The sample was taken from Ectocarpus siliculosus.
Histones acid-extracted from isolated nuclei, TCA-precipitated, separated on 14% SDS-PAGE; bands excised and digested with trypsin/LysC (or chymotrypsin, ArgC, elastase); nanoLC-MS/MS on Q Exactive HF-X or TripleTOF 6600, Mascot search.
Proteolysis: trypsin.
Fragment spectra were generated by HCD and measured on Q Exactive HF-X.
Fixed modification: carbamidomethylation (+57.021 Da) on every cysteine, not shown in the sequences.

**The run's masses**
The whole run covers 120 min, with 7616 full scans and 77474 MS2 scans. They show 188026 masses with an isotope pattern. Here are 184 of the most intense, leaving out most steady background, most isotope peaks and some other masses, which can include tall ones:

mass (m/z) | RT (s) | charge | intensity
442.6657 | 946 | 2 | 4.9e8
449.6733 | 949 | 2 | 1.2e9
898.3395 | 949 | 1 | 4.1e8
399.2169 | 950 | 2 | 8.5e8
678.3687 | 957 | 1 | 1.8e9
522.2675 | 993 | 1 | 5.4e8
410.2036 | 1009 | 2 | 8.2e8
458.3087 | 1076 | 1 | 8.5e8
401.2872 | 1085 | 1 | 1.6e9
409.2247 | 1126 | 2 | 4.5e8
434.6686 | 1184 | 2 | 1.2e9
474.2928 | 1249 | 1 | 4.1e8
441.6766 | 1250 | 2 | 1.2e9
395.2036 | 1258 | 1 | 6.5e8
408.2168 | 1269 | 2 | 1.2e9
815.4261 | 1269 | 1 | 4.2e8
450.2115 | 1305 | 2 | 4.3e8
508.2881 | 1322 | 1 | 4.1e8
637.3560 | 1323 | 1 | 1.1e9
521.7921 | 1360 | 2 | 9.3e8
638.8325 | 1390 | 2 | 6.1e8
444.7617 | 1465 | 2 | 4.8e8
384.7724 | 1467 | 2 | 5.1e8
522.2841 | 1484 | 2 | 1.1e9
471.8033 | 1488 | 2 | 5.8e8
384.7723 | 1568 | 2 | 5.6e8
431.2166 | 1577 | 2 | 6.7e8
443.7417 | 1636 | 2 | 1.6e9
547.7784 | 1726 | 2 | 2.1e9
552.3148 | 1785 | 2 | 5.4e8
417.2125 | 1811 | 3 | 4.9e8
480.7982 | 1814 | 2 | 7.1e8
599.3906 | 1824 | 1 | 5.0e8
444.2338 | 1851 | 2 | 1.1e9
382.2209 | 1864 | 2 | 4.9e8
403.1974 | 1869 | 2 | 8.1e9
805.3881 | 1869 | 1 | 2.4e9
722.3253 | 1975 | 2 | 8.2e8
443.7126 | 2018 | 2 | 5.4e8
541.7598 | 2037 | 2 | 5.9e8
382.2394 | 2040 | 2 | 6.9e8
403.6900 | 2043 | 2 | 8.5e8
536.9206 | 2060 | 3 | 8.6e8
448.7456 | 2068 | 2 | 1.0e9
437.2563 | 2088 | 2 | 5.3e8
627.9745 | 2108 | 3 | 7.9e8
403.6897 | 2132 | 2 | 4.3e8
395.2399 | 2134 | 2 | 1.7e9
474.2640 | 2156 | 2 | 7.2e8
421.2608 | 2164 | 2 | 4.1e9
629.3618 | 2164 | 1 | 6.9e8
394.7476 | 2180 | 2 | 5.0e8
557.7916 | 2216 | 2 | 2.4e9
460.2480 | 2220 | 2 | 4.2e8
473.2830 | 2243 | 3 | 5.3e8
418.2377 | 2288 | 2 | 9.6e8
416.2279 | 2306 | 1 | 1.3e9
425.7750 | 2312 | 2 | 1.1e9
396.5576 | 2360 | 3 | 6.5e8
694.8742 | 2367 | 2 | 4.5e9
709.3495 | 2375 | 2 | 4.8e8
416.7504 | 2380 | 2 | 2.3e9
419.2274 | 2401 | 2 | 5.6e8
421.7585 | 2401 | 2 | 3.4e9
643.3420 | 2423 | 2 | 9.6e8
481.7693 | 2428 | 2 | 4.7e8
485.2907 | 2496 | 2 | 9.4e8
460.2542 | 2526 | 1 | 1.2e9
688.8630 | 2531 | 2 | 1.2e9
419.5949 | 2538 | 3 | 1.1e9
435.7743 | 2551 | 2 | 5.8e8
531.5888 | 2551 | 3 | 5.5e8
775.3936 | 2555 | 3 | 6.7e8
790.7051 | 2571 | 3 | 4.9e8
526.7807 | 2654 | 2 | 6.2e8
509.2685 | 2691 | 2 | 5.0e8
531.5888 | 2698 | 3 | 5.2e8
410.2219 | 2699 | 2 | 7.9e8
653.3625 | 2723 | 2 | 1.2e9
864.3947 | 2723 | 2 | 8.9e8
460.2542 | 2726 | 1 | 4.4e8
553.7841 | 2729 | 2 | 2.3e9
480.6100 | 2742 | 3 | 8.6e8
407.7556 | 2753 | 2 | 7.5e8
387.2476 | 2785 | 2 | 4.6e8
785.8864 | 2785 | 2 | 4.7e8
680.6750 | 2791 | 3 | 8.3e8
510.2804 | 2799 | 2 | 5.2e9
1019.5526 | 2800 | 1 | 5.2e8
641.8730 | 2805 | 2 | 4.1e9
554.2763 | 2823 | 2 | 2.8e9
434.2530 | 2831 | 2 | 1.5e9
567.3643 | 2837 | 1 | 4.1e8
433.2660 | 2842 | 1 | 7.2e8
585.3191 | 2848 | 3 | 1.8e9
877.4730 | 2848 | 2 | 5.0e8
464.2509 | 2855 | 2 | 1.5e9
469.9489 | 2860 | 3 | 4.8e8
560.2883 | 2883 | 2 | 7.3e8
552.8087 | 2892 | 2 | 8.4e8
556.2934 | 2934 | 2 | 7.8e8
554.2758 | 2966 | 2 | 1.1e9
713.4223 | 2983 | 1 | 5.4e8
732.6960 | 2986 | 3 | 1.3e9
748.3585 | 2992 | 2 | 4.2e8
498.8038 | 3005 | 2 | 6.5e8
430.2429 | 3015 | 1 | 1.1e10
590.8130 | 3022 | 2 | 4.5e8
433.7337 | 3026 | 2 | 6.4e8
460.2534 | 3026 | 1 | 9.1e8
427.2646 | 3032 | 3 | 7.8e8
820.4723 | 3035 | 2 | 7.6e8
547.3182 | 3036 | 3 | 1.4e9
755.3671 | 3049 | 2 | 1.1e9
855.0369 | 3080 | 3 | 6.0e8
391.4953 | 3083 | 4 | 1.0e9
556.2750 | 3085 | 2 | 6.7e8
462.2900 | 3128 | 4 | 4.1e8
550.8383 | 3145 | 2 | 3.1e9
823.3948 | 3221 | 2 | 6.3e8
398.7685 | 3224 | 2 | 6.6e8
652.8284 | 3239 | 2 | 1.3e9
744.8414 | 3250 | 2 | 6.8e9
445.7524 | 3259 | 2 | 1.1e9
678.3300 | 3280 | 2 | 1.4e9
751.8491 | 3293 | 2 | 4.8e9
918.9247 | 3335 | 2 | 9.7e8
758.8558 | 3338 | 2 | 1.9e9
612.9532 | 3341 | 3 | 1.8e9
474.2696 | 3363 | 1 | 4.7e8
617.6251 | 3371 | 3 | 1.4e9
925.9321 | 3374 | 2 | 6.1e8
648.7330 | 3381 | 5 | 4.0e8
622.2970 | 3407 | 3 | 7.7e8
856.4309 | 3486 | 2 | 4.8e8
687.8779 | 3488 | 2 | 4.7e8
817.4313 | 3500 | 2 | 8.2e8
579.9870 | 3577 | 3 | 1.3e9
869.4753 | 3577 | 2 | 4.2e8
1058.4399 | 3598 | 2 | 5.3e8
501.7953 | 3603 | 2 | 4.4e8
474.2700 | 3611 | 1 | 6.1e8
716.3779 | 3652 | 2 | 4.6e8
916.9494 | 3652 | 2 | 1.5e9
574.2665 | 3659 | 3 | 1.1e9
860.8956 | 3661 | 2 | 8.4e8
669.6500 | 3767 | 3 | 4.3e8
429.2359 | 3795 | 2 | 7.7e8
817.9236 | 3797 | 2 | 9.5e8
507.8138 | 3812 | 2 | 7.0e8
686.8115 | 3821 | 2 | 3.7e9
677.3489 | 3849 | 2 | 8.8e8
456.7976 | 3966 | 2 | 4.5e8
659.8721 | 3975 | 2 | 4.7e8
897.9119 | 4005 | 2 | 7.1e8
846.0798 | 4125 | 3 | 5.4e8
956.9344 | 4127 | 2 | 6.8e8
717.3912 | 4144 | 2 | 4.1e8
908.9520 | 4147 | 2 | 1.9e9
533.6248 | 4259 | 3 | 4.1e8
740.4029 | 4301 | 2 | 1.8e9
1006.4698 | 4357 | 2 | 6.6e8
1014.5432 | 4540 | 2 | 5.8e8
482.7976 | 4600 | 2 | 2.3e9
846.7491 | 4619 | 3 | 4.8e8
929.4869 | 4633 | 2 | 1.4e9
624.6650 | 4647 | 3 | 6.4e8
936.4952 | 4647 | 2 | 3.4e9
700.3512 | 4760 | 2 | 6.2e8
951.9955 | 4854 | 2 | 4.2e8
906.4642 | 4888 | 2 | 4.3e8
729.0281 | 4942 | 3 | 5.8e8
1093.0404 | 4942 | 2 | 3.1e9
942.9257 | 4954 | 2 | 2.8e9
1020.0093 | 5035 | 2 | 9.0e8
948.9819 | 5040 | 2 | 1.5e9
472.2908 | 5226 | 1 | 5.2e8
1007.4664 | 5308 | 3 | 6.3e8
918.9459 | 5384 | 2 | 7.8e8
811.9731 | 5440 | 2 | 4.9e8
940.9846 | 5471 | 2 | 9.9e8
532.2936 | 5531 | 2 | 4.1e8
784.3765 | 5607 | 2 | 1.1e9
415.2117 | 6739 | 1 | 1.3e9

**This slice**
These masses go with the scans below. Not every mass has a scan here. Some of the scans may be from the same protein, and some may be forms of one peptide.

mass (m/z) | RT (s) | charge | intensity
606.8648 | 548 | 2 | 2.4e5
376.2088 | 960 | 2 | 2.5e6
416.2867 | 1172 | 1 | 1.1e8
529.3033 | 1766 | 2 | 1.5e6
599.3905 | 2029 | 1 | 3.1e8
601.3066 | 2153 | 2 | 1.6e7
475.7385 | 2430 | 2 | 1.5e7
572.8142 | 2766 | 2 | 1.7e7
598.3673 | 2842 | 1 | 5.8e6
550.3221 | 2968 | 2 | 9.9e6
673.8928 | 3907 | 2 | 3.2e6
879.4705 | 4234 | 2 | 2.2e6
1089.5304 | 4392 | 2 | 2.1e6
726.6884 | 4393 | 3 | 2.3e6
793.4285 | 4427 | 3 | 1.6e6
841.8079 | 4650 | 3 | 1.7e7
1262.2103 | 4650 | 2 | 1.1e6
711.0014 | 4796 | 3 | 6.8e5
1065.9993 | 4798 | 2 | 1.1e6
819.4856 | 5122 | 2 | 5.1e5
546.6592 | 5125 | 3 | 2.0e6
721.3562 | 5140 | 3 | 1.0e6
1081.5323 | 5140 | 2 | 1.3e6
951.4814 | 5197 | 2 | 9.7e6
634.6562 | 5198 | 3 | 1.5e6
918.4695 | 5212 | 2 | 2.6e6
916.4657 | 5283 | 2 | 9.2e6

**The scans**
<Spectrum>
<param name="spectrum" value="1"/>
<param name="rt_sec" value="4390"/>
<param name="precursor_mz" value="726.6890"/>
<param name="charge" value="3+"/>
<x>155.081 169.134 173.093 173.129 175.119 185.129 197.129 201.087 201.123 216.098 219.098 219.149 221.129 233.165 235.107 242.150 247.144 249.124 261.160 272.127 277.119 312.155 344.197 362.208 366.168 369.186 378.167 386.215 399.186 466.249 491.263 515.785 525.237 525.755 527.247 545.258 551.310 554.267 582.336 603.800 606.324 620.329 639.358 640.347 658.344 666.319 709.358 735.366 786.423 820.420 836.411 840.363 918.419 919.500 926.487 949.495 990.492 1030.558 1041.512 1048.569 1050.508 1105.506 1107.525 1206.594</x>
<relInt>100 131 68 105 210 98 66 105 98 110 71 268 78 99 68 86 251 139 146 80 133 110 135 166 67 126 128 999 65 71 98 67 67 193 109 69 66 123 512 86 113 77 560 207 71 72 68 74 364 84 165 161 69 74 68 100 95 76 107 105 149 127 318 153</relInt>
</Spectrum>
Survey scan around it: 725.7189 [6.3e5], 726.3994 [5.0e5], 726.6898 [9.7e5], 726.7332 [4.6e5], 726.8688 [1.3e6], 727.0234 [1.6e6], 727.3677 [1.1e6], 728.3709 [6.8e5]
First choice: ESLSQLQSTVDGM[Oxidation]FGPVPNR (90%)
From: Insulysin (Esi_0007_0230, D8LRX2)
Annotation: y_1 175.119, y_3 386.215, y_5 582.336, y_6 639.358, y_7 786.423, y_9 990.492, y_10 1105.506, b_5 545.258, b_6 658.344, y_3-NH3 369.186, y_9-CH4SO 926.487, y_10-CH4SO 1041.512, b_3-H2O 312.155, b_4-H2O 399.186, b_5-H2O 527.247, int(VDG) 272.127

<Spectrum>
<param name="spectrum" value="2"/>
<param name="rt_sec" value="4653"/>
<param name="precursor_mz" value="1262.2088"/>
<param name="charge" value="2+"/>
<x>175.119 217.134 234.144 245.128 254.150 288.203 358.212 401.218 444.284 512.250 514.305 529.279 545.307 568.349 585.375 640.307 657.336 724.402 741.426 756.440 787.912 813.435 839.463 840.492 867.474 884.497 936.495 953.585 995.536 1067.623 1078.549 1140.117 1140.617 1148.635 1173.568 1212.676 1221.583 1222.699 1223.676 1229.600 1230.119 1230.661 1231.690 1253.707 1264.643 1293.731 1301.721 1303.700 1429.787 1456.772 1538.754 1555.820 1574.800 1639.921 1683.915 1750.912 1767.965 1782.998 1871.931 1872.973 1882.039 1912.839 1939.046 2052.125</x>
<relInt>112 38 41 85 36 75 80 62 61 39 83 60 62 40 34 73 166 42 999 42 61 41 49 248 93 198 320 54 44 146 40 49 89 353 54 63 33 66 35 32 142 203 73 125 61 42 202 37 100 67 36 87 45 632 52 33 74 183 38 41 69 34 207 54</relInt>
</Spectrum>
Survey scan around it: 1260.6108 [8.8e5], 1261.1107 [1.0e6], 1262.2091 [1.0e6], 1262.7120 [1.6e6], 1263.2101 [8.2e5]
First choice: VKPFLGNQPLQAYNIVPVQELR (99%)
From: Insulysin (Esi_0007_0230, D8LRX2)
Annotation: y_1 175.119, y_2 288.203, y_4 545.307, y_6 741.426, y_7 840.492, y_8 953.585, y_9 1067.623, y_11 1301.721, y_12 1429.787, y_14 1639.921, y_15 1767.965, y_16 1882.039, y_17 1939.046, y_18 2052.125, y_20^2+ 1148.635, y_21^2+ 1212.676, b_5 585.375, b_7 756.440, b_8 884.497, b_11 1222.699, b_12 1293.731, b_13 1456.772, b_15 1683.915, b_16 1782.998, y_6-NH3 724.402, y_20-NH3^2+ 1140.117, b_5-NH3 568.349, b_8-NH3 867.474, precursor-NH3^2+ 1253.707, int(PF-CO) 217.134, int(PF) 245.128, int(PFL) 358.212, int(PFLGN) 529.279, int(PFLGNQ) 657.336, y_20-NH3^2+ M+1 1140.617

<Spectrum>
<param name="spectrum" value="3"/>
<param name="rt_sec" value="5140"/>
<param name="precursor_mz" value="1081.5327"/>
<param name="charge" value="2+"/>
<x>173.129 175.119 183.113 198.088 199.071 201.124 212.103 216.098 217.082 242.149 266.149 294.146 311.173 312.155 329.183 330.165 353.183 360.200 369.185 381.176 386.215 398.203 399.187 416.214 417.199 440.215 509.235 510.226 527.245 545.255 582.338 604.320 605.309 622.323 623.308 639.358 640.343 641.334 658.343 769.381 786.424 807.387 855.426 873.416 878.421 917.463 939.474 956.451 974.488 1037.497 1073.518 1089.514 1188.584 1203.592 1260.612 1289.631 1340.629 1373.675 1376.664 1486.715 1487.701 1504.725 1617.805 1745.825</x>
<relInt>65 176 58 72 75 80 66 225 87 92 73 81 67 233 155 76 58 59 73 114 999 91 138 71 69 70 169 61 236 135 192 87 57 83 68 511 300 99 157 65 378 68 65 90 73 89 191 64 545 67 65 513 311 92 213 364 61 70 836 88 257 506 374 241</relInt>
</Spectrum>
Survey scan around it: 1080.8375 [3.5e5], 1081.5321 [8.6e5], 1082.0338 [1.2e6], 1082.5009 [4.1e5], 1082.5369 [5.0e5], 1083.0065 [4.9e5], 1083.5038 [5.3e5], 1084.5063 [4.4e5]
Compared with scan 1, the neutral mass is about 15.99 Da lighter. Recurring here: that scan's b_5, b_6, y_1, y_3, y_5, y_6 and y_7. Shifted by that mass: that scan's y_10 to 1089.514.
First choice: ESLSQLQSTVDGMFGPVPNR (99%)
From: Insulysin (Esi_0007_0230, D8LRX2)
Annotation: y_1 175.119, y_3 386.215, y_5 582.338, y_6 639.358, y_7 786.424, y_8 917.463, y_10 1089.514, y_12 1289.631, y_13 1376.664, y_14 1504.725, y_15 1617.805, b_2 217.082, b_3 330.165, b_4 417.199, b_5 545.255, b_6 658.343, b_9 974.488, b_11 1188.584, y_3-NH3 369.185, y_6-NH3 622.323, y_14-H2O 1486.715, y_14-NH3 1487.701, b_2-H2O 199.071, b_3-H2O 312.155, b_4-H2O 399.187, b_5-H2O 527.245, b_7-NH3 769.381, b_8-H2O 855.426, int(SL-CO) 173.129, int(SL-H2O) 183.113, int(SQ-H2O) 198.088, int(SL) 201.124, int(PN) 212.103, int(SQ) 216.098, int(QL) 242.149, int(VPN) 311.173, int(LSQ) 329.183, int(SLSQ) 416.214

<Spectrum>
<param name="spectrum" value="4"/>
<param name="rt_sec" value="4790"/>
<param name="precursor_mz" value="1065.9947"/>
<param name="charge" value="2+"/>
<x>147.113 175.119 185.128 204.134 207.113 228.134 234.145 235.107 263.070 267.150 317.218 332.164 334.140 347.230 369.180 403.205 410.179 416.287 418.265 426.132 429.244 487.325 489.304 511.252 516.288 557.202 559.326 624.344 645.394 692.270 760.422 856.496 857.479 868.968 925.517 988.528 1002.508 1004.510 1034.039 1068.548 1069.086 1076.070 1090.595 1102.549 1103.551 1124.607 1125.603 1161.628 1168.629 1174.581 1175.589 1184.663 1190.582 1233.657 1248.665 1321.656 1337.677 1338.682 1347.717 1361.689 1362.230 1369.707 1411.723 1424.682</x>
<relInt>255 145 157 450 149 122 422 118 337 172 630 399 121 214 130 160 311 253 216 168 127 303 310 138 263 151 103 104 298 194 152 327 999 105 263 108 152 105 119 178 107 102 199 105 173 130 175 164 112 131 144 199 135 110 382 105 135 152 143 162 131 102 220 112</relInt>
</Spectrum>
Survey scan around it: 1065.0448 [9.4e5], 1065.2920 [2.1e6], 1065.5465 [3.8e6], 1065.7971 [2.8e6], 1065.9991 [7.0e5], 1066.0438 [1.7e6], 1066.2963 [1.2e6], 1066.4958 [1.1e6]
First choice: FFDM[Oxidation]YYSANQM[Oxidation]TLAVLGK (99%)
From: Insulysin (Esi_0007_0230, D8LRX2)
Annotation: y_1 147.113, y_2 204.134, y_3 317.218, y_4 416.287, y_5 487.325, y_10 1090.595, y_11 1161.628, y_12 1248.665, y_13 1411.723, b_4 557.202, y_12-CH4SO 1184.663, a_2 267.150, int(DM[Oxidation]Y) 426.132

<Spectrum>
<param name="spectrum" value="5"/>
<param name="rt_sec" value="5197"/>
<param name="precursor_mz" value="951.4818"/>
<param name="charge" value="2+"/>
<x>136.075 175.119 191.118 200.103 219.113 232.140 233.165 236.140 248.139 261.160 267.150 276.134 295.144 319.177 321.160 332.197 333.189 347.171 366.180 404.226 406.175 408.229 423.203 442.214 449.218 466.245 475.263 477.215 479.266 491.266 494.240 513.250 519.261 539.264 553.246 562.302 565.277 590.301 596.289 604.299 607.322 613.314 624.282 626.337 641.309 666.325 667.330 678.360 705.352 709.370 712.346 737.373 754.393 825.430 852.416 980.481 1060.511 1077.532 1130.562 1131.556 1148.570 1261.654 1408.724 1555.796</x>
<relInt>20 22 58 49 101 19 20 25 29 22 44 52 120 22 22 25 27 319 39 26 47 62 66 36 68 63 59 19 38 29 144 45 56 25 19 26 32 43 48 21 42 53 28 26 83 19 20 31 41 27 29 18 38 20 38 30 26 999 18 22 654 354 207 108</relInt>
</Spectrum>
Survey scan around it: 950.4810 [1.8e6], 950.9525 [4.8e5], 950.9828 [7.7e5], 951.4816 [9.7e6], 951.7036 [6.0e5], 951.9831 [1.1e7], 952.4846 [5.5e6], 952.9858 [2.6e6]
First choice: FAQFFIAPQFTEAATGR (99%)
From: Insulysin (Esi_0007_0230, D8LRX2)
Annotation: y_1 175.119, y_2 232.140, y_3 333.189, y_4 404.226, y_5 475.263, y_7 705.352, y_8 852.416, y_9 980.481, y_10 1077.532, y_10^2+ 539.264, y_11 1148.570, y_12 1261.654, y_13 1408.724, y_14 1555.796, b_2 219.113, b_3 347.171, b_4 494.240, b_5 641.309, b_6 754.393, b_7 825.430, y_10-NH3 1060.511, y_11-H2O 1130.562, b_4-NH3 477.215, b_5-NH3 624.282, b_6-NH3 737.373, a_2 191.118, a_3 319.177, a_4 466.245, a_5 613.314, int(AQ) 200.103, int(FI-CO) 233.165, int(QF-CO) 248.139, int(FI) 261.160, int(FF-CO) 267.150, int(QF) 276.134, int(FF) 295.144, int(FIA) 332.197, int(FFI) 408.229, int(QFF) 423.203, int(FFIA) 479.266

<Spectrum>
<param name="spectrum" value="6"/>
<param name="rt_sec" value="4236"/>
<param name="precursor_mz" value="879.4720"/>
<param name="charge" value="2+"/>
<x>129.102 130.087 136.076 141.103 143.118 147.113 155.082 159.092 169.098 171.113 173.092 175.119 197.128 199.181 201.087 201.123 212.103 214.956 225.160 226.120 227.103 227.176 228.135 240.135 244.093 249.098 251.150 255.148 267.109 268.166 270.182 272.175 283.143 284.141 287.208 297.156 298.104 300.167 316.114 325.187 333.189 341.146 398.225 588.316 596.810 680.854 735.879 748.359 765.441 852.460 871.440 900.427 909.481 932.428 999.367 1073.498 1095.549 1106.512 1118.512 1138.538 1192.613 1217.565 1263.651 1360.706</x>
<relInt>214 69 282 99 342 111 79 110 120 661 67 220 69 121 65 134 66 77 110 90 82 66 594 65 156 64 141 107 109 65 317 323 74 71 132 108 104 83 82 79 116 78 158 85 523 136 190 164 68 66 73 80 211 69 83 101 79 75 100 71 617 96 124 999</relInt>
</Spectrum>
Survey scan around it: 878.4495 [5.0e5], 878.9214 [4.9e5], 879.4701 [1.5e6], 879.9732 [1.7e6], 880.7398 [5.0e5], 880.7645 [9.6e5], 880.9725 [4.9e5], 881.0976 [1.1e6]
First choice: AVVQPAPWGSGYLVASR (99%)
From: Uncharacterized protein (Esi_0224_0050, D8LIS6)
Annotation: y_1 175.119, y_3 333.189, y_8 852.460, y_9 909.481, y_11 1192.613, y_11^2+ 596.810, y_12 1263.651, y_13 1360.706, y_13^2+ 680.854, b_2 171.113, b_3 270.182, y_14-H2O^2+ 735.879, a_2 143.118, int(PA-CO) 141.103, int(PA) 169.098, int(QP) 226.120, int(VQ) 228.135, int(PW) 284.141, int(QPA) 297.156, int(VQP) 325.187, Y immonium 136.076, W immonium 159.092

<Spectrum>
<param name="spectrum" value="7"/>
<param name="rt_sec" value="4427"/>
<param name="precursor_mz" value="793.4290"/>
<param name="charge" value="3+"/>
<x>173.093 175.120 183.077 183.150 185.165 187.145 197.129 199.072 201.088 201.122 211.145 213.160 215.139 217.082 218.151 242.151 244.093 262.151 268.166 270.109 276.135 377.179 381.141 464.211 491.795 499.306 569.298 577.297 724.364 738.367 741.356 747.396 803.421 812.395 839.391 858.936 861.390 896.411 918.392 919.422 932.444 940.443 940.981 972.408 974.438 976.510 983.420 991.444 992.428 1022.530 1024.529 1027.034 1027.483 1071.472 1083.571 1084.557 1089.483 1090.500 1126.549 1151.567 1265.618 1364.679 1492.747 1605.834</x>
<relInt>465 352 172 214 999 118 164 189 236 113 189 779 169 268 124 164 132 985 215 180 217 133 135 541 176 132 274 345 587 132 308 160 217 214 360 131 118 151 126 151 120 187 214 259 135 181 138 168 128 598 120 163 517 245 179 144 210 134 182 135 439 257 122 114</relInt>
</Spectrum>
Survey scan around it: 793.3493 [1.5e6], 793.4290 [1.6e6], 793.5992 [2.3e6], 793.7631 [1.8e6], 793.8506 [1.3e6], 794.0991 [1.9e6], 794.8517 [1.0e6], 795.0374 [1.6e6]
First choice: LVLTAFQLQVNEPLAHQEEAK (99%)
From: Uncharacterized protein (Esi_0224_0050, D8LIS6)
Annotation: y_2 218.151, y_6 741.356, y_7 812.395, y_9 1022.530, y_10 1151.567, y_11 1265.618, y_12 1364.679, y_13 1492.747, y_14 1605.834, y_14^2+ 803.421, y_16^2+ 940.981, y_17^2+ 976.510, y_18^2+ 1027.034, y_19^2+ 1083.571, b_2 213.160, y_2-NH3 201.122, y_13-NH3^2+ 738.367, y_15-NH3^2+ 858.936, a_2 185.165

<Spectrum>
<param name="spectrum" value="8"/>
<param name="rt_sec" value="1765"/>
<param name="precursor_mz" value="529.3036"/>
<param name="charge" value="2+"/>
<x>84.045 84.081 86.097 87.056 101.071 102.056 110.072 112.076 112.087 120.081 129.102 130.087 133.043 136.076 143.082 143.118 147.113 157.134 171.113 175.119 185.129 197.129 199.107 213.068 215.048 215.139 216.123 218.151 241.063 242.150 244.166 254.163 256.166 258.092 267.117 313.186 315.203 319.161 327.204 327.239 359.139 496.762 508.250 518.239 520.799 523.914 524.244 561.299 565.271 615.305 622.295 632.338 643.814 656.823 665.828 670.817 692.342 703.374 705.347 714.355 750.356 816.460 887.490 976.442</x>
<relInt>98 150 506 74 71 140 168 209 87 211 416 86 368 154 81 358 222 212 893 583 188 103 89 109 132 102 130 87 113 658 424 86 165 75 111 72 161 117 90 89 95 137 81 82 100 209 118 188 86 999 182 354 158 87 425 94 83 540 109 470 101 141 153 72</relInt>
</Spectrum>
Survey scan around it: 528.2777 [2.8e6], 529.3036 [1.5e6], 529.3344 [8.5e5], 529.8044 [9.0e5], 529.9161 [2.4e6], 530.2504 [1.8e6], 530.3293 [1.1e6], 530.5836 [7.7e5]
First choice: VAALAASANAAK (99%)
From: Uncharacterized protein (Esi_0224_0050, D8LIS6)
Annotation: y_1 147.113, y_2 218.151, y_6 561.299, y_7 632.338, y_8 703.374, y_9 816.460, y_10 887.490, b_2 171.113, b_3 242.150, y_1-H2O 129.102, y_1-NH3 130.087, y_7-NH3 615.305, a_2 143.118, int(AAL) 256.166, int(AALA) 327.204, K-NH3 immonium 84.081, L/I immonium 86.097, N immonium 87.056

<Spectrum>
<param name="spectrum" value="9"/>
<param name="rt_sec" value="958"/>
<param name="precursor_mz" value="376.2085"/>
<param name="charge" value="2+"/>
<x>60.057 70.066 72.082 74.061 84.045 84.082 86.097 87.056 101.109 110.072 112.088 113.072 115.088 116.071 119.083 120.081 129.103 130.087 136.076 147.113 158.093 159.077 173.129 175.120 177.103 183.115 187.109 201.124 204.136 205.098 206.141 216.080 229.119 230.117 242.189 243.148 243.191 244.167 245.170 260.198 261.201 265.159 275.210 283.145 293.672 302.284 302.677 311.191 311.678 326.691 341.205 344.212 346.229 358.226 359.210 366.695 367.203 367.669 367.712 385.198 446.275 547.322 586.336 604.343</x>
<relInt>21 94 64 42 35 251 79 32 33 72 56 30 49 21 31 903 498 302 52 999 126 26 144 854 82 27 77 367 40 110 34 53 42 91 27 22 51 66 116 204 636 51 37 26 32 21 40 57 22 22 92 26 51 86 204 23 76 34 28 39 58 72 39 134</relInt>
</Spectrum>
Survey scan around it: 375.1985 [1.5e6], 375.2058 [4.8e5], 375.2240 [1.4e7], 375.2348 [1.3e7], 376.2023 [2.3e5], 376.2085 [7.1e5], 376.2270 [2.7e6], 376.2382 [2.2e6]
First choice: FGTGNKK (75%)
From: Insulysin (Esi_0007_0230, D8LRX2), if the peptide is right
Annotation: y_1 147.113, y_2 275.210, y_4 446.275, y_5 547.322, y_6 604.343, y_6^2+ 302.677, b_2 205.098, y_1-H2O 129.103, y_1-NH3 130.087, y_5-H2O^2+ 265.159, y_6-H2O 586.336, y_6-H2O^2+ 293.672, a_2 177.103, precursor-H2O^2+ 367.203, T immonium 74.061, K-NH3 immonium 84.082, N immonium 87.056, K immonium 101.109, F immonium 120.081

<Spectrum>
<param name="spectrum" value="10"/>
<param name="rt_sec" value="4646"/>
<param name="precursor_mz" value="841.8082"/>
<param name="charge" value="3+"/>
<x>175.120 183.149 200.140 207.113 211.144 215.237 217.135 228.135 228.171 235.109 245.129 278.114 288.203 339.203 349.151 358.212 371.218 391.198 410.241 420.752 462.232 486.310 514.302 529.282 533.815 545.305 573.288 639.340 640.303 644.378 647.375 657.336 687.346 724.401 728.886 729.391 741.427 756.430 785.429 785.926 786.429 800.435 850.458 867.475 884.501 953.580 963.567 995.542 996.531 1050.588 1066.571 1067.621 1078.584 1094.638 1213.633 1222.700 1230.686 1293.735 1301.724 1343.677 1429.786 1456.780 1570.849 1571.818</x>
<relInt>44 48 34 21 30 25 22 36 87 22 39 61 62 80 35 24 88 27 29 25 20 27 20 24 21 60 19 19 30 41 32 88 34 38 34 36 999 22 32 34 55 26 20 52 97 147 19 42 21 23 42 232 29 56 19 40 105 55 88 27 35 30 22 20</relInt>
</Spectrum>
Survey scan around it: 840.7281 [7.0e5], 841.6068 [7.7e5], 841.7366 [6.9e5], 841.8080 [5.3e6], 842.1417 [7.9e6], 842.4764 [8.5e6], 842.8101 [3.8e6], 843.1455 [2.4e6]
The same neutral mass as scan 2, at another charge and at about the same time. The peaks in common include scan 2's y_1, y_2, y_4, y_6, y_8, y_9, y_11 and y_12.
First choice: VKPFLGNQPLQAYNIVPVQELR (99%)
From: Insulysin (Esi_0007_0230, D8LRX2)
Annotation: y_1 175.120, y_2 288.203, y_4 545.305, y_5 644.378, y_6 741.427, y_6^2+ 371.218, y_7^2+ 420.752, y_8 953.580, y_9 1067.621, y_10 1230.686, y_11 1301.724, y_12 1429.786, b_2 228.171, b_8 884.501, b_10 1094.638, b_11 1222.700, b_12 1293.735, b_12^2+ 647.375, b_14 1570.849, b_14^2+ 785.926, y_6-NH3 724.401, y_9-NH3 1050.588, b_2-NH3 211.144, b_4-NH3^2+ 228.135, b_8-NH3 867.475, int(AY-CO) 207.113, int(PF-CO) 217.135, int(AY) 235.109, int(PF) 245.129, int(YN) 278.114, int(QPL) 339.203, int(AYN) 349.151, int(PFL) 358.212, int(YNI) 391.198, int(PLQA) 410.241, int(KPFL) 486.310, int(PFLGN) 529.282, int(PFLGNQ) 657.336, int(PLQAYN) 687.346, b_14^2+ M+1 786.429

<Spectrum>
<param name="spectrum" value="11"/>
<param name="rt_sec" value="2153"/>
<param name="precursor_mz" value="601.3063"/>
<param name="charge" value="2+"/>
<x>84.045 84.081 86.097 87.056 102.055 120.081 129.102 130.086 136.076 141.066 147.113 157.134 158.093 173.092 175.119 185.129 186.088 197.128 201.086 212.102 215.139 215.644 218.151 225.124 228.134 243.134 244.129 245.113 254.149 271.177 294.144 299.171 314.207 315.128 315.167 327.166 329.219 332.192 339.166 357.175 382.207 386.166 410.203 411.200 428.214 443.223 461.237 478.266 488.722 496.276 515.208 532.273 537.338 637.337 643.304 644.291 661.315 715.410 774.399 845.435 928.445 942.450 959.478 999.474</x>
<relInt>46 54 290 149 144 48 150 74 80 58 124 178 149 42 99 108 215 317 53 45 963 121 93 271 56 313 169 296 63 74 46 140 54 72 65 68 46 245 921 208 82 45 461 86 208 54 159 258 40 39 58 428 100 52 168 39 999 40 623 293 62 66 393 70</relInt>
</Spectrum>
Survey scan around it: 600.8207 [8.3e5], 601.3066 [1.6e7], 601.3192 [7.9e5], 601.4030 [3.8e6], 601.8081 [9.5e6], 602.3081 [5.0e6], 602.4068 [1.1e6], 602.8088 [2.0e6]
First choice: ELNAIEAENAK (99%)
From: Insulysin (Esi_0007_0230, D8LRX2)
Annotation: y_1 147.113, y_2 218.151, y_3 332.192, y_4 461.237, y_5 532.273, y_6 661.315, y_7 774.399, y_8 845.435, y_9 959.478, b_2 243.134, b_3 357.175, b_4 428.214, y_1-H2O 129.102, y_1-NH3 130.086, y_3-NH3 315.167, y_4-H2O 443.223, y_6-H2O 643.304, y_6-NH3 644.291, y_9-NH3 942.450, b_2-H2O 225.124, b_3-H2O 339.166, b_4-H2O 410.203, a_1 102.055, a_2 215.139, int(AI-CO) 157.134, int(NA-CO) 158.093, int(EA-CO) 173.092, int(AI) 185.129, int(NA) 186.088, int(EA) 201.086, int(LN) 228.134, int(LNA) 299.171, int(AEN) 315.128, int(AENA) 386.166, E-H2O immonium 84.045, K-NH3 immonium 84.081, L/I immonium 86.097, N immonium 87.056

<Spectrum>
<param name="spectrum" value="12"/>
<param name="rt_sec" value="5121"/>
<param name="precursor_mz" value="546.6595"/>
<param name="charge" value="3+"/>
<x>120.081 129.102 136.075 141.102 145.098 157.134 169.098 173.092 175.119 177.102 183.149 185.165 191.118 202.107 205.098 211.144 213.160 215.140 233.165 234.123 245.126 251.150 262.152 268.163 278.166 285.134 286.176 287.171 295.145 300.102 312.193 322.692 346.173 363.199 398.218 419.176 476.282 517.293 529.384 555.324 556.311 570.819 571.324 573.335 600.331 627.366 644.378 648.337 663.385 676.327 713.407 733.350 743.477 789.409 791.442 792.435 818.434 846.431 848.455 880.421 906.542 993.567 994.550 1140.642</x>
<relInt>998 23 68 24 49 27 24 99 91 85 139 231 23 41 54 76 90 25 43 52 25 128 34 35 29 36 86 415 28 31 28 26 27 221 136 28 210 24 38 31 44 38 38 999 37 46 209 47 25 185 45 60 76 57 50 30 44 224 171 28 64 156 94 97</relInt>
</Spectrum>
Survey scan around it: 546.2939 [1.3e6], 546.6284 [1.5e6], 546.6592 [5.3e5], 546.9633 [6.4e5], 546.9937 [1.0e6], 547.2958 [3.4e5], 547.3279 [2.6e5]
First choice: VLTALFSYVDLIRK (99%)
From: Insulysin (Esi_0007_0230, D8LRX2)
Annotation: y_4 529.384, y_6 743.477, y_7 906.542, y_8 993.567, y_9 1140.642, y_9^2+ 570.819, y_10^2+ 627.366, y_12^2+ 713.407, b_2 213.160, b_9 994.550, y_1-H2O 129.102, a_2 185.165, int(LTA-H2O) 268.163, int(LTA) 286.176, F immonium 120.081, Y immonium 136.075, y_9^2+ M+1 571.324
Probable second peptide in the scan: LHFFMIGFAPLTSR [z=3] - y_1 175.119, b_2 251.150, y_2 262.152, y_3 363.199, b_3 398.218, y_4 476.282, y_5 573.335, b_5 676.327, b_6 789.409, y_7 791.442, b_7 846.431

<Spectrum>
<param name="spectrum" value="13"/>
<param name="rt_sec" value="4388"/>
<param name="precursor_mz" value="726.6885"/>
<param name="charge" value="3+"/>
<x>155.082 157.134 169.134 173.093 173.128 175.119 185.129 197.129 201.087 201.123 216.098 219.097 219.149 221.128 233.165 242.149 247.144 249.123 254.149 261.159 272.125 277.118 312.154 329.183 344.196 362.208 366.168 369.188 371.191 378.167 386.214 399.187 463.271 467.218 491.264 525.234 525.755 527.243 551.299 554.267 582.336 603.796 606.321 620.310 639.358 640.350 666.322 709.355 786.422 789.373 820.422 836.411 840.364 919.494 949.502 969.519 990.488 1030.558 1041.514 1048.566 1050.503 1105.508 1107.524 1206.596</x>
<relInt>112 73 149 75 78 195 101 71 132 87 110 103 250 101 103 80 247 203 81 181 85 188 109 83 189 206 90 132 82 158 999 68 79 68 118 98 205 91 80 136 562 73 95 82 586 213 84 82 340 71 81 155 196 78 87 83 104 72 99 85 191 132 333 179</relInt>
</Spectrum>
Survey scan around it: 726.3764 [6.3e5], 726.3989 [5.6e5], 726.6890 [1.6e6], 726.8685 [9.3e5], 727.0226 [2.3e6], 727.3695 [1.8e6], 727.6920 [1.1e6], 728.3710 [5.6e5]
Same precursor as scan 1 and at about the same time. Shared peaks include scan 1's y_1, y_3, y_5, y_6, y_7, y_9 and y_10.
First choice: ESLSQLQSTVDGM[Oxidation]FGPVPNR (90%)
From: Insulysin (Esi_0007_0230, D8LRX2)
Annotation: y_1 175.119, y_3 386.214, y_5 582.336, y_6 639.358, y_7 786.422, y_9 990.488, y_10 1105.508, y_3-NH3 369.188, y_10-CH4SO 1041.514, b_3-H2O 312.154, b_4-H2O 399.187, b_5-H2O 527.243, int(GPV) 254.149, int(VDG) 272.125, int(LSQ) 329.183

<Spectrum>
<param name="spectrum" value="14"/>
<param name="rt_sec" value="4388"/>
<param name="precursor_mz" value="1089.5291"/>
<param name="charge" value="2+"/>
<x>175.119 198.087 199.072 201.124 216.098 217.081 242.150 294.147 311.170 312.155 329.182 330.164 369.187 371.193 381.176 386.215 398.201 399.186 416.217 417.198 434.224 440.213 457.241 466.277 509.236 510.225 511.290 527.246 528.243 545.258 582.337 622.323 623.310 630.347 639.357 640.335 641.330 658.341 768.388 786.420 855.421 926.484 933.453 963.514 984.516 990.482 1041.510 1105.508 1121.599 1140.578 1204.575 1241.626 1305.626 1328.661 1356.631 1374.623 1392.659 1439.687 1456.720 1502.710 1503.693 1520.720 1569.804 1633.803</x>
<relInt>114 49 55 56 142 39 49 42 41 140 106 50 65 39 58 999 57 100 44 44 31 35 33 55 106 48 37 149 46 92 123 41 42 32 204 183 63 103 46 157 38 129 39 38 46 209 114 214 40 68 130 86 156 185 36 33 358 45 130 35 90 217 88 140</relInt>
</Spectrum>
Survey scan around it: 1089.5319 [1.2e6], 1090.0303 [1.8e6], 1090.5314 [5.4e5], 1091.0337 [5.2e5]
Same neutral mass as scan 13, at another charge and at about the same time. Recurring here: that scan's y_1, y_3, y_5, y_6, y_7, y_9 and y_10.
First choice: ESLSQLQSTVDGM[Oxidation]FGPVPNR (99%)
From: Insulysin (Esi_0007_0230, D8LRX2)
Annotation: y_1 175.119, y_3 386.215, y_5 582.337, y_6 639.357, y_7 786.420, y_8 933.453, y_9 990.482, y_10 1105.508, y_11 1204.575, y_12 1305.626, y_14 1520.720, y_15 1633.803, b_2 217.081, b_3 330.164, b_4 417.198, b_5 545.258, b_6 658.341, y_3-NH3 369.187, y_9-CH4SO 926.484, y_10-CH4SO 1041.510, y_11-CH4SO 1140.578, y_12-CH4SO 1241.626, y_13-CH4SO 1328.661, y_14-CH4SO 1456.720, y_14-H2O 1502.710, y_14-NH3 1503.693, y_15-CH4SO 1569.804, b_2-H2O 199.072, b_3-H2O 312.155, b_4-H2O 399.186, b_5-H2O 527.246, b_6-H2O 640.335, b_7-H2O 768.388, b_8-H2O 855.421, b_13-H2O 1374.623, a_6 630.347, int(SQ-H2O) 198.087, int(SL) 201.124, int(SQ) 216.098, int(QL) 242.150, int(VPN) 311.170, int(LSQ) 329.182, int(SLSQ) 416.217, int(SQLQ) 457.241

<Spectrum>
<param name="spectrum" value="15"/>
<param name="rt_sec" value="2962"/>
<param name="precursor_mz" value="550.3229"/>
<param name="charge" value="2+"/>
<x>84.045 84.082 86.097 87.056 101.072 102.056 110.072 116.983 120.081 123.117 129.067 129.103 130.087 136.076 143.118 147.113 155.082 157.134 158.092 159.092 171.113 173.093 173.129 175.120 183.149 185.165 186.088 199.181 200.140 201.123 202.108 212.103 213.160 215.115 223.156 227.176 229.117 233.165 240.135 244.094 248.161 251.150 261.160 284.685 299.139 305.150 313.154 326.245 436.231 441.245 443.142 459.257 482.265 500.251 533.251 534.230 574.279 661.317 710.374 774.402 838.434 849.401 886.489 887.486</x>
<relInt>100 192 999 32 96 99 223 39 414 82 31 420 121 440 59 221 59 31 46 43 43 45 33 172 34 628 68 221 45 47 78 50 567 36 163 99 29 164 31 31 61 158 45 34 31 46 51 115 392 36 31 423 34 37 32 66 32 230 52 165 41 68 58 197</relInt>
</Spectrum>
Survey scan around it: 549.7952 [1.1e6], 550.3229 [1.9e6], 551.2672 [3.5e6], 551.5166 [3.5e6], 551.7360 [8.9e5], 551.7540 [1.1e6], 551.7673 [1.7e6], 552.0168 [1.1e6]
First choice: VLLISDPNTK (99%)
From: Insulysin (Esi_0007_0230, D8LRX2)
Annotation: y_1 147.113, y_2 248.161, y_4 459.257, y_5 574.279, y_6 661.317, y_7 774.402, y_8 887.486, b_2 213.160, b_3 326.245, y_1-H2O 129.103, y_1-NH3 130.087, y_4-H2O 441.245, a_2 185.165, int(IS-CO) 173.129, int(LL-CO) 199.181, int(IS) 201.123, int(PN) 212.103, int(LL) 227.176, int(PNT) 313.154, K-NH3 immonium 84.082, L/I immonium 86.097, N immonium 87.056

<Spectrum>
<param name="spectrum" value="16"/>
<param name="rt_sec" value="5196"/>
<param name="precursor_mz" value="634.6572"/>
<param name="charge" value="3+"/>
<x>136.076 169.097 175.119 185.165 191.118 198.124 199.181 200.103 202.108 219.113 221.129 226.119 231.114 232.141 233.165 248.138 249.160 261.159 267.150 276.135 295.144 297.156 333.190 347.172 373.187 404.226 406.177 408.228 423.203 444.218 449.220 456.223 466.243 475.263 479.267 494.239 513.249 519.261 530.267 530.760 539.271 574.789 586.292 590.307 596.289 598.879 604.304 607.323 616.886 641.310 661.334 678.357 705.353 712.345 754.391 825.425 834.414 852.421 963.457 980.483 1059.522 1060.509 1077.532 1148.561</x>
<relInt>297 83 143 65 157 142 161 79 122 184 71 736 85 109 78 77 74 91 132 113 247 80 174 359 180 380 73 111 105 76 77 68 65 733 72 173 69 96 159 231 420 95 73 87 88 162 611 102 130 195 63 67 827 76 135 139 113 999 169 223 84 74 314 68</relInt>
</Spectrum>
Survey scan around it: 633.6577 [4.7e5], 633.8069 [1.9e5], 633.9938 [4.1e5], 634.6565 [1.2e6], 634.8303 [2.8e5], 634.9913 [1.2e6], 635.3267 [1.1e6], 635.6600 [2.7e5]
The same neutral mass as scan 5, in a different charge state and at about the same time. Recurring here: that scan's y_4, y_5, y_7, y_8, y_9, y_10, y_10^2+ and y_11.
First choice: FAQFFIAPQFTEAATGR (99%)
From: Insulysin (Esi_0007_0230, D8LRX2)
Annotation: y_1 175.119, y_2 232.141, y_3 333.190, y_4 404.226, y_5 475.263, y_6 604.304, y_7 705.353, y_8 852.421, y_9 980.483, y_10 1077.532, y_10^2+ 539.271, y_11 1148.561, y_11^2+ 574.789, b_2 219.113, b_3 347.172, b_4 494.239, b_5 641.310, b_6 754.391, b_7 825.425, y_6-H2O 586.292, y_8-H2O 834.414, y_9-NH3 963.457, y_10-H2O 1059.522, y_10-NH3 1060.509, y_10-H2O^2+ 530.267, y_10-NH3^2+ 530.760, a_2 191.118, a_4 466.243, int(AP) 169.097, int(PQ-CO) 198.124, int(AQ) 200.103, int(PQ) 226.119, int(FI-CO) 233.165, int(QF-CO) 248.138, int(FI) 261.159, int(FF-CO) 267.150, int(QF) 276.135, int(FF) 295.144, int(APQ) 297.156, int(PQF) 373.187, int(FFI) 408.228, int(QFF) 423.203, int(FFIA) 479.267

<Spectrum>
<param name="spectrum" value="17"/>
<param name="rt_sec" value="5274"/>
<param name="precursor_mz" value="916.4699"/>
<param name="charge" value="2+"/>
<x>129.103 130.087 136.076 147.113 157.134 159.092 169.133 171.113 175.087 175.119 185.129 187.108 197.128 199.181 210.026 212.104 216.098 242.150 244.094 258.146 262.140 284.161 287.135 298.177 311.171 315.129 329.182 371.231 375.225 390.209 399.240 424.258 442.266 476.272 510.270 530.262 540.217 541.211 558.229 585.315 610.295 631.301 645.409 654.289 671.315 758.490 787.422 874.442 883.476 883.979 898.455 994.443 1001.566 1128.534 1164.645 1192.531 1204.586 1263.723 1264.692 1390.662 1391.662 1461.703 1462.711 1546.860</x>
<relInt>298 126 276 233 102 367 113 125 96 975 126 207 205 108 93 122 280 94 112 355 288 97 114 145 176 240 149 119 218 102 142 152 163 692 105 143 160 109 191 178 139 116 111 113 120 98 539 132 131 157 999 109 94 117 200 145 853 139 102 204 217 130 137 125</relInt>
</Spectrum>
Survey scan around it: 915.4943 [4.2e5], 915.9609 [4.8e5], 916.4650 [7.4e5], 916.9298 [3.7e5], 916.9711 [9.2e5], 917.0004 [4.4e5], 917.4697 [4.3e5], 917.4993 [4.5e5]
First choice: SVAIAWPLSFETPEER (90%)
From: Insulysin (Esi_0007_0230, D8LRX2)
Annotation: y_1 175.119, y_4 530.262, y_5 631.301, y_8 994.443, y_10 1204.586, y_11 1390.662, y_12 1461.703, b_2 187.108, b_3 258.146, b_4 371.231, b_5 442.266, y_2-NH3 287.135, b_5-H2O 424.258, int(PLS) 298.177, W immonium 159.092, y_11 M+1 1391.662, y_12 M+1 1462.711

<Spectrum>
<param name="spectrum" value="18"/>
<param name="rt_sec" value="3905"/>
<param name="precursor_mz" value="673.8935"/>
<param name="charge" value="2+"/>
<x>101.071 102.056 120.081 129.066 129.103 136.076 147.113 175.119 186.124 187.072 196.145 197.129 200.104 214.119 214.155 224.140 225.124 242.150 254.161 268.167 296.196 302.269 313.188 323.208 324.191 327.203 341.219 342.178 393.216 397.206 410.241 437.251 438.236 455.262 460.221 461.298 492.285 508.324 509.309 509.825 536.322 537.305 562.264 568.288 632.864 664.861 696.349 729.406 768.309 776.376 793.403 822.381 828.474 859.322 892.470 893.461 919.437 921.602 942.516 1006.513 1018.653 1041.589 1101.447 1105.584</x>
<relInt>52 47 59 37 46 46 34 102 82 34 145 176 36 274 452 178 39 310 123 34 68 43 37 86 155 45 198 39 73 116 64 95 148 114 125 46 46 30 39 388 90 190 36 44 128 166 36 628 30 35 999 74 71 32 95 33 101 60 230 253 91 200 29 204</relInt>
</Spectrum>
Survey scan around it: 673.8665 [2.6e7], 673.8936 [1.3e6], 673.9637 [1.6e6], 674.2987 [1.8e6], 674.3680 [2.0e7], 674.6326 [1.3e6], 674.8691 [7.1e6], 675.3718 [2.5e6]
First choice: AAGEPPGPVIALVR (40%)
From: Uncharacterized protein (Esi_0224_0050, D8LIS6), if the peptide is right
Annotation: y_1 175.119, y_9 921.602, y_9^2+ 461.298, y_10 1018.653, y_10^2+ 509.825, b_3 200.104, b_7-H2O 562.264, b_11-H2O 942.516, E immonium 102.056
Probable second peptide in the scan: QLVNVPQFM[Oxidation]VR [z=2] - b_2 242.150, b_3 341.219, b_4 455.262, y_5 696.349, y_6 793.403, y_7 892.470, y_8 1006.513, y_9 1105.584

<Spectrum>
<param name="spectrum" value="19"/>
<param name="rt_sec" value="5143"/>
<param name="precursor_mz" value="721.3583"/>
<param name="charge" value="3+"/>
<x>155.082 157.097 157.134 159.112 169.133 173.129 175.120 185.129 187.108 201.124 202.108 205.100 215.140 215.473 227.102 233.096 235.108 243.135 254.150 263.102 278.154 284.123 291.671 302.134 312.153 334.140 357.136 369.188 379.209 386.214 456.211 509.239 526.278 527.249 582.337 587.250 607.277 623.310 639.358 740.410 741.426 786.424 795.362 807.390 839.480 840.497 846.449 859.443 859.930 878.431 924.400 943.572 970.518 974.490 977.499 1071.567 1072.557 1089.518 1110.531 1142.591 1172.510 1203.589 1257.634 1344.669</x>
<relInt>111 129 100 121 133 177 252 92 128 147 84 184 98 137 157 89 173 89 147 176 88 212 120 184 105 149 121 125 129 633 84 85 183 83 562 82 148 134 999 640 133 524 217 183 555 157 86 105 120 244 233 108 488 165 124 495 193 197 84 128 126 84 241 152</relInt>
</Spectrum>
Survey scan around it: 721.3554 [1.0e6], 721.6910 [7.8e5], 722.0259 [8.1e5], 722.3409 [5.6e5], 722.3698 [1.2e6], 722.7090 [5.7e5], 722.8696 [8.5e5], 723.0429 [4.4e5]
Same neutral mass as scan 3, in a different charge state and at about the same time. Shared peaks include that scan's b_9, y_1, y_3, y_5, y_6, y_7 and y_10.
First choice: ESLSQLQSTVDGMFGPVPNR (90%)
From: Insulysin (Esi_0007_0230, D8LRX2)
Annotation: y_1 175.120, y_3 386.214, y_5 582.337, y_5^2+ 291.671, y_6 639.358, y_7 786.424, y_10 1089.518, b_9 974.490, y_3-NH3 369.188, b_3-H2O 312.153, b_5-H2O 527.249, int(GPV) 254.150
Probable second peptide in the scan: VTM[Oxidation]APDCIGPEVASLVDDMK [z=3] - b_2 201.124, y_2 278.154, y_5 607.277, y_7 807.390, y_8 878.431, y_9 977.499, y_11 1203.589

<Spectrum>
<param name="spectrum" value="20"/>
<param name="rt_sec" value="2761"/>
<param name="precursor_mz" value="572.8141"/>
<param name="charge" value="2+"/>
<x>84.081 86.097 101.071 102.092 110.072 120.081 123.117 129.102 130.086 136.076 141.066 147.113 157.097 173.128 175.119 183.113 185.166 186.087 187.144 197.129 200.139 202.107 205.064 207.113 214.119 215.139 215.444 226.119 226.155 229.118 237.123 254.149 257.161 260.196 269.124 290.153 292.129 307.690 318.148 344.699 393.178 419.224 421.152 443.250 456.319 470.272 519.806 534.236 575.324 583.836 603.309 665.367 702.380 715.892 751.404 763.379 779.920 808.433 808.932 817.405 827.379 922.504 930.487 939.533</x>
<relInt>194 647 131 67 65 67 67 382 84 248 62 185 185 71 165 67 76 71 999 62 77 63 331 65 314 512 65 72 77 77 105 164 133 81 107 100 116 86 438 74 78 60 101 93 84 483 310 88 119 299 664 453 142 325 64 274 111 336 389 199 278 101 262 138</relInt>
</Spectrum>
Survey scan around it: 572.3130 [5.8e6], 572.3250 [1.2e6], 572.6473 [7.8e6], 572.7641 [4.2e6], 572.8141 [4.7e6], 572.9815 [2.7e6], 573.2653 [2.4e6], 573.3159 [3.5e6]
First choice: TLLDVPSSQGK (99%)
From: Insulysin (Esi_0007_0230, D8LRX2)
Annotation: y_1 147.113, y_4 419.224, y_6 603.309, y_7 702.380, y_8 817.405, y_9 930.487, b_2 215.139, b_4 443.250, y_1-H2O 129.102, y_1-NH3 130.086, b_2-H2O 197.129, a_2 187.144, K-NH3 immonium 84.081, L/I immonium 86.097, Q immonium 101.071

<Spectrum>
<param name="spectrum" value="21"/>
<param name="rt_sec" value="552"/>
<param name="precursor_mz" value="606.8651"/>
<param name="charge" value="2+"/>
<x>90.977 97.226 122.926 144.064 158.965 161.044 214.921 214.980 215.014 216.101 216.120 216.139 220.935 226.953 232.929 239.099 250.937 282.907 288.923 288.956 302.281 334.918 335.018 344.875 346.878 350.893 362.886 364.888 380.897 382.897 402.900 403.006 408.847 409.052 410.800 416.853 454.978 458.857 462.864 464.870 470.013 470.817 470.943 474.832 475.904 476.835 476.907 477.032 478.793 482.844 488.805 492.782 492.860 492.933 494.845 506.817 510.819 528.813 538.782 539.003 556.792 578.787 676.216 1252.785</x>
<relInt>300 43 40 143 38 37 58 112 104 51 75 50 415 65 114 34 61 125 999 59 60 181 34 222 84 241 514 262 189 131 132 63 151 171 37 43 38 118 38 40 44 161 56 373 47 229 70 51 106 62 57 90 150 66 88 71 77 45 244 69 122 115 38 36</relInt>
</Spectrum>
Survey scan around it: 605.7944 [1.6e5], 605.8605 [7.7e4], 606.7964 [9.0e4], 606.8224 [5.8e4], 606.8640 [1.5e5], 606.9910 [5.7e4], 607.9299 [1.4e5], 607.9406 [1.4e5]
First choice: unknown

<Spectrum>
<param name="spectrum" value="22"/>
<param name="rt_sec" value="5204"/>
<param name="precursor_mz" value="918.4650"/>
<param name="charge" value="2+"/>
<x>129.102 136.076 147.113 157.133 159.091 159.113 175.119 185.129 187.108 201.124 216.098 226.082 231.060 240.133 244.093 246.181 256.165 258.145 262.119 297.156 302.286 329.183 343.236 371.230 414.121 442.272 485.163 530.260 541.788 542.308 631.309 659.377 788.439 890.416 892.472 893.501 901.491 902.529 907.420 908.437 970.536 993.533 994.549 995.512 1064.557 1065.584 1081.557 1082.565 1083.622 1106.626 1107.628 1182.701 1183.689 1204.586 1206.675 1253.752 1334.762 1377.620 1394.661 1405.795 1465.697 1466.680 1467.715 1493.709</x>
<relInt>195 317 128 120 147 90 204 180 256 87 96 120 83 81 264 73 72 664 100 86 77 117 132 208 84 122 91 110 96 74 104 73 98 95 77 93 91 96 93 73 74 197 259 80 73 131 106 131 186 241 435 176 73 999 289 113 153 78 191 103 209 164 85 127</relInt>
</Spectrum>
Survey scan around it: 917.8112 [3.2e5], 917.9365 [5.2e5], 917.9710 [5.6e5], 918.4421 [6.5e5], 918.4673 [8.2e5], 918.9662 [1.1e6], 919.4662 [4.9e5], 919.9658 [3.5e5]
Relative to scan 17, this peptide measures about 3.99 Da heavier. Recurring here: scan 17's b_2, b_3, b_4, y_1, y_4, y_5 and y_10. Shifted by that mass: scan 17's y_11 to 1394.661, y_12 to 1465.697.
First choice: SVAIAW[Trp->Kynurenin]PLSFETPEER (90%)
From: Insulysin (Esi_0007_0230, D8LRX2)
Annotation: y_1 175.119, y_4 530.260, y_5 631.309, y_7 907.420, y_10 1204.586, y_11 1394.661, y_12 1465.697, b_2 187.108, b_3 258.145, b_4 371.230, b_3-H2O 240.133, a_2 159.113, a_4 343.236, int(AIA) 256.165, W immonium 159.091

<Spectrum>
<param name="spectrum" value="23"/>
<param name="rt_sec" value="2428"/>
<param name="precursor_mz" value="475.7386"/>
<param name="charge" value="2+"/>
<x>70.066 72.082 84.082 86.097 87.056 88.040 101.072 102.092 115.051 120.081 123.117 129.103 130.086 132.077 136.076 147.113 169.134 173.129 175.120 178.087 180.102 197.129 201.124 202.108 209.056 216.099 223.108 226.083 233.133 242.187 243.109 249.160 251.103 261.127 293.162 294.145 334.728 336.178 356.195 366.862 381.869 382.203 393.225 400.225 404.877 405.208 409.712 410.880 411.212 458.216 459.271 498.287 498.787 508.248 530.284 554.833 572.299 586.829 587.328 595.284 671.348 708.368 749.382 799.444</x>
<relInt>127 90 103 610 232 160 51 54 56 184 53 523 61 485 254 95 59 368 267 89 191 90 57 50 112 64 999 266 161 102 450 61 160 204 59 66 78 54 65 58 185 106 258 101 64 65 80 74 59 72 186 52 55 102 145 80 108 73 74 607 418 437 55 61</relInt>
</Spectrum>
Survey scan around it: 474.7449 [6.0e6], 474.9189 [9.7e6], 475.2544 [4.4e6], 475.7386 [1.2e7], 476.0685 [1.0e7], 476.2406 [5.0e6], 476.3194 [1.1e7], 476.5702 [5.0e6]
First choice: NQISDAFR (99%)
From: Insulysin (Esi_0007_0230, D8LRX2)
Annotation: y_1 175.120, y_3 393.225, y_4 508.248, y_5 595.284, y_6 708.368, b_2 243.109, b_3 356.195, y_7-H2O^2+ 409.712, b_2-NH3 226.083, a_1 87.056, L/I immonium 86.097, D immonium 88.040, Q immonium 101.072, F immonium 120.081

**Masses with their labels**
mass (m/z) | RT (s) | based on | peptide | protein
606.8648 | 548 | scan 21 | unlabelled | -
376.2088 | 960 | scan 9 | FGTGNKK (uncertain) | Insulysin (D8LRX2), if the peptide is right
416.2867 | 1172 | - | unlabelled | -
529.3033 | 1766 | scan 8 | VAALAASANAAK | Uncharacterized protein (D8LIS6)
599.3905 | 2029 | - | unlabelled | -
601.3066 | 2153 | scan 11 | ELNAIEAENAK | Insulysin (D8LRX2)
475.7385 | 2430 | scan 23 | NQISDAFR | Insulysin (D8LRX2)
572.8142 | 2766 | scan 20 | TLLDVPSSQGK | Insulysin (D8LRX2)
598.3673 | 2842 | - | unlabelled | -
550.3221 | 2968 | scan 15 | VLLISDPNTK | Insulysin (D8LRX2)
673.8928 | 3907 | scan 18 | AAGEPPGPVIALVR (only a guess) | Uncharacterized protein (D8LIS6), if the peptide is right
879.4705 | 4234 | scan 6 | AVVQPAPWGSGYLVASR | Uncharacterized protein (D8LIS6)
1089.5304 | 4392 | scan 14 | ESLSQLQSTVDGM[Oxidation]FGPVPNR | Insulysin (D8LRX2)
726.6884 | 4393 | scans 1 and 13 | ESLSQLQSTVDGM[Oxidation]FGPVPNR | Insulysin (D8LRX2)
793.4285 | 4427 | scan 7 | LVLTAFQLQVNEPLAHQEEAK | Uncharacterized protein (D8LIS6)
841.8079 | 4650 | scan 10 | VKPFLGNQPLQAYNIVPVQELR | Insulysin (D8LRX2)
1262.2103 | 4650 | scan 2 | VKPFLGNQPLQAYNIVPVQELR | Insulysin (D8LRX2)
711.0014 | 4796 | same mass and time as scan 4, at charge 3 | FFDM[Oxidation]YYSANQM[Oxidation]TLAVLGK | Insulysin (D8LRX2)
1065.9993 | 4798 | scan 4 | FFDM[Oxidation]YYSANQM[Oxidation]TLAVLGK | Insulysin (D8LRX2)
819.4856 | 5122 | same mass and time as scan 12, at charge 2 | VLTALFSYVDLIRK | Insulysin (D8LRX2)
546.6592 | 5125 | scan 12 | VLTALFSYVDLIRK | Insulysin (D8LRX2)
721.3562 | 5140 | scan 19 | ESLSQLQSTVDGMFGPVPNR | Insulysin (D8LRX2)
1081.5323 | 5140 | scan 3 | ESLSQLQSTVDGMFGPVPNR | Insulysin (D8LRX2)
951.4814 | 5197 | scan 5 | FAQFFIAPQFTEAATGR | Insulysin (D8LRX2)
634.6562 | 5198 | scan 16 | FAQFFIAPQFTEAATGR | Insulysin (D8LRX2)
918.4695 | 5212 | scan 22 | SVAIAW[Trp->Kynurenin]PLSFETPEER | Insulysin (D8LRX2)
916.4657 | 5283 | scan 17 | SVAIAWPLSFETPEER | Insulysin (D8LRX2)

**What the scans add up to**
- Scans 1, 2, 3, 4, 5, 10, 11, 12, 13, 14, 15, 16, 17, 19, 20, 22 and 23: 10 peptides of Insulysin (Esi_0007_0230, D8LRX2). These scans cover residues 157-166, 247-282, 307-317, 326-363, 377-414 and 482-495 of its 805 residues. Scan 9 may belong here too.
- Scans 6, 7 and 8: 3 peptides of Uncharacterized protein (Esi_0224_0050, D8LIS6). These scans cover residues 258-278, 301-317 and 408-419 of its 529 residues. Scan 18 may belong here too.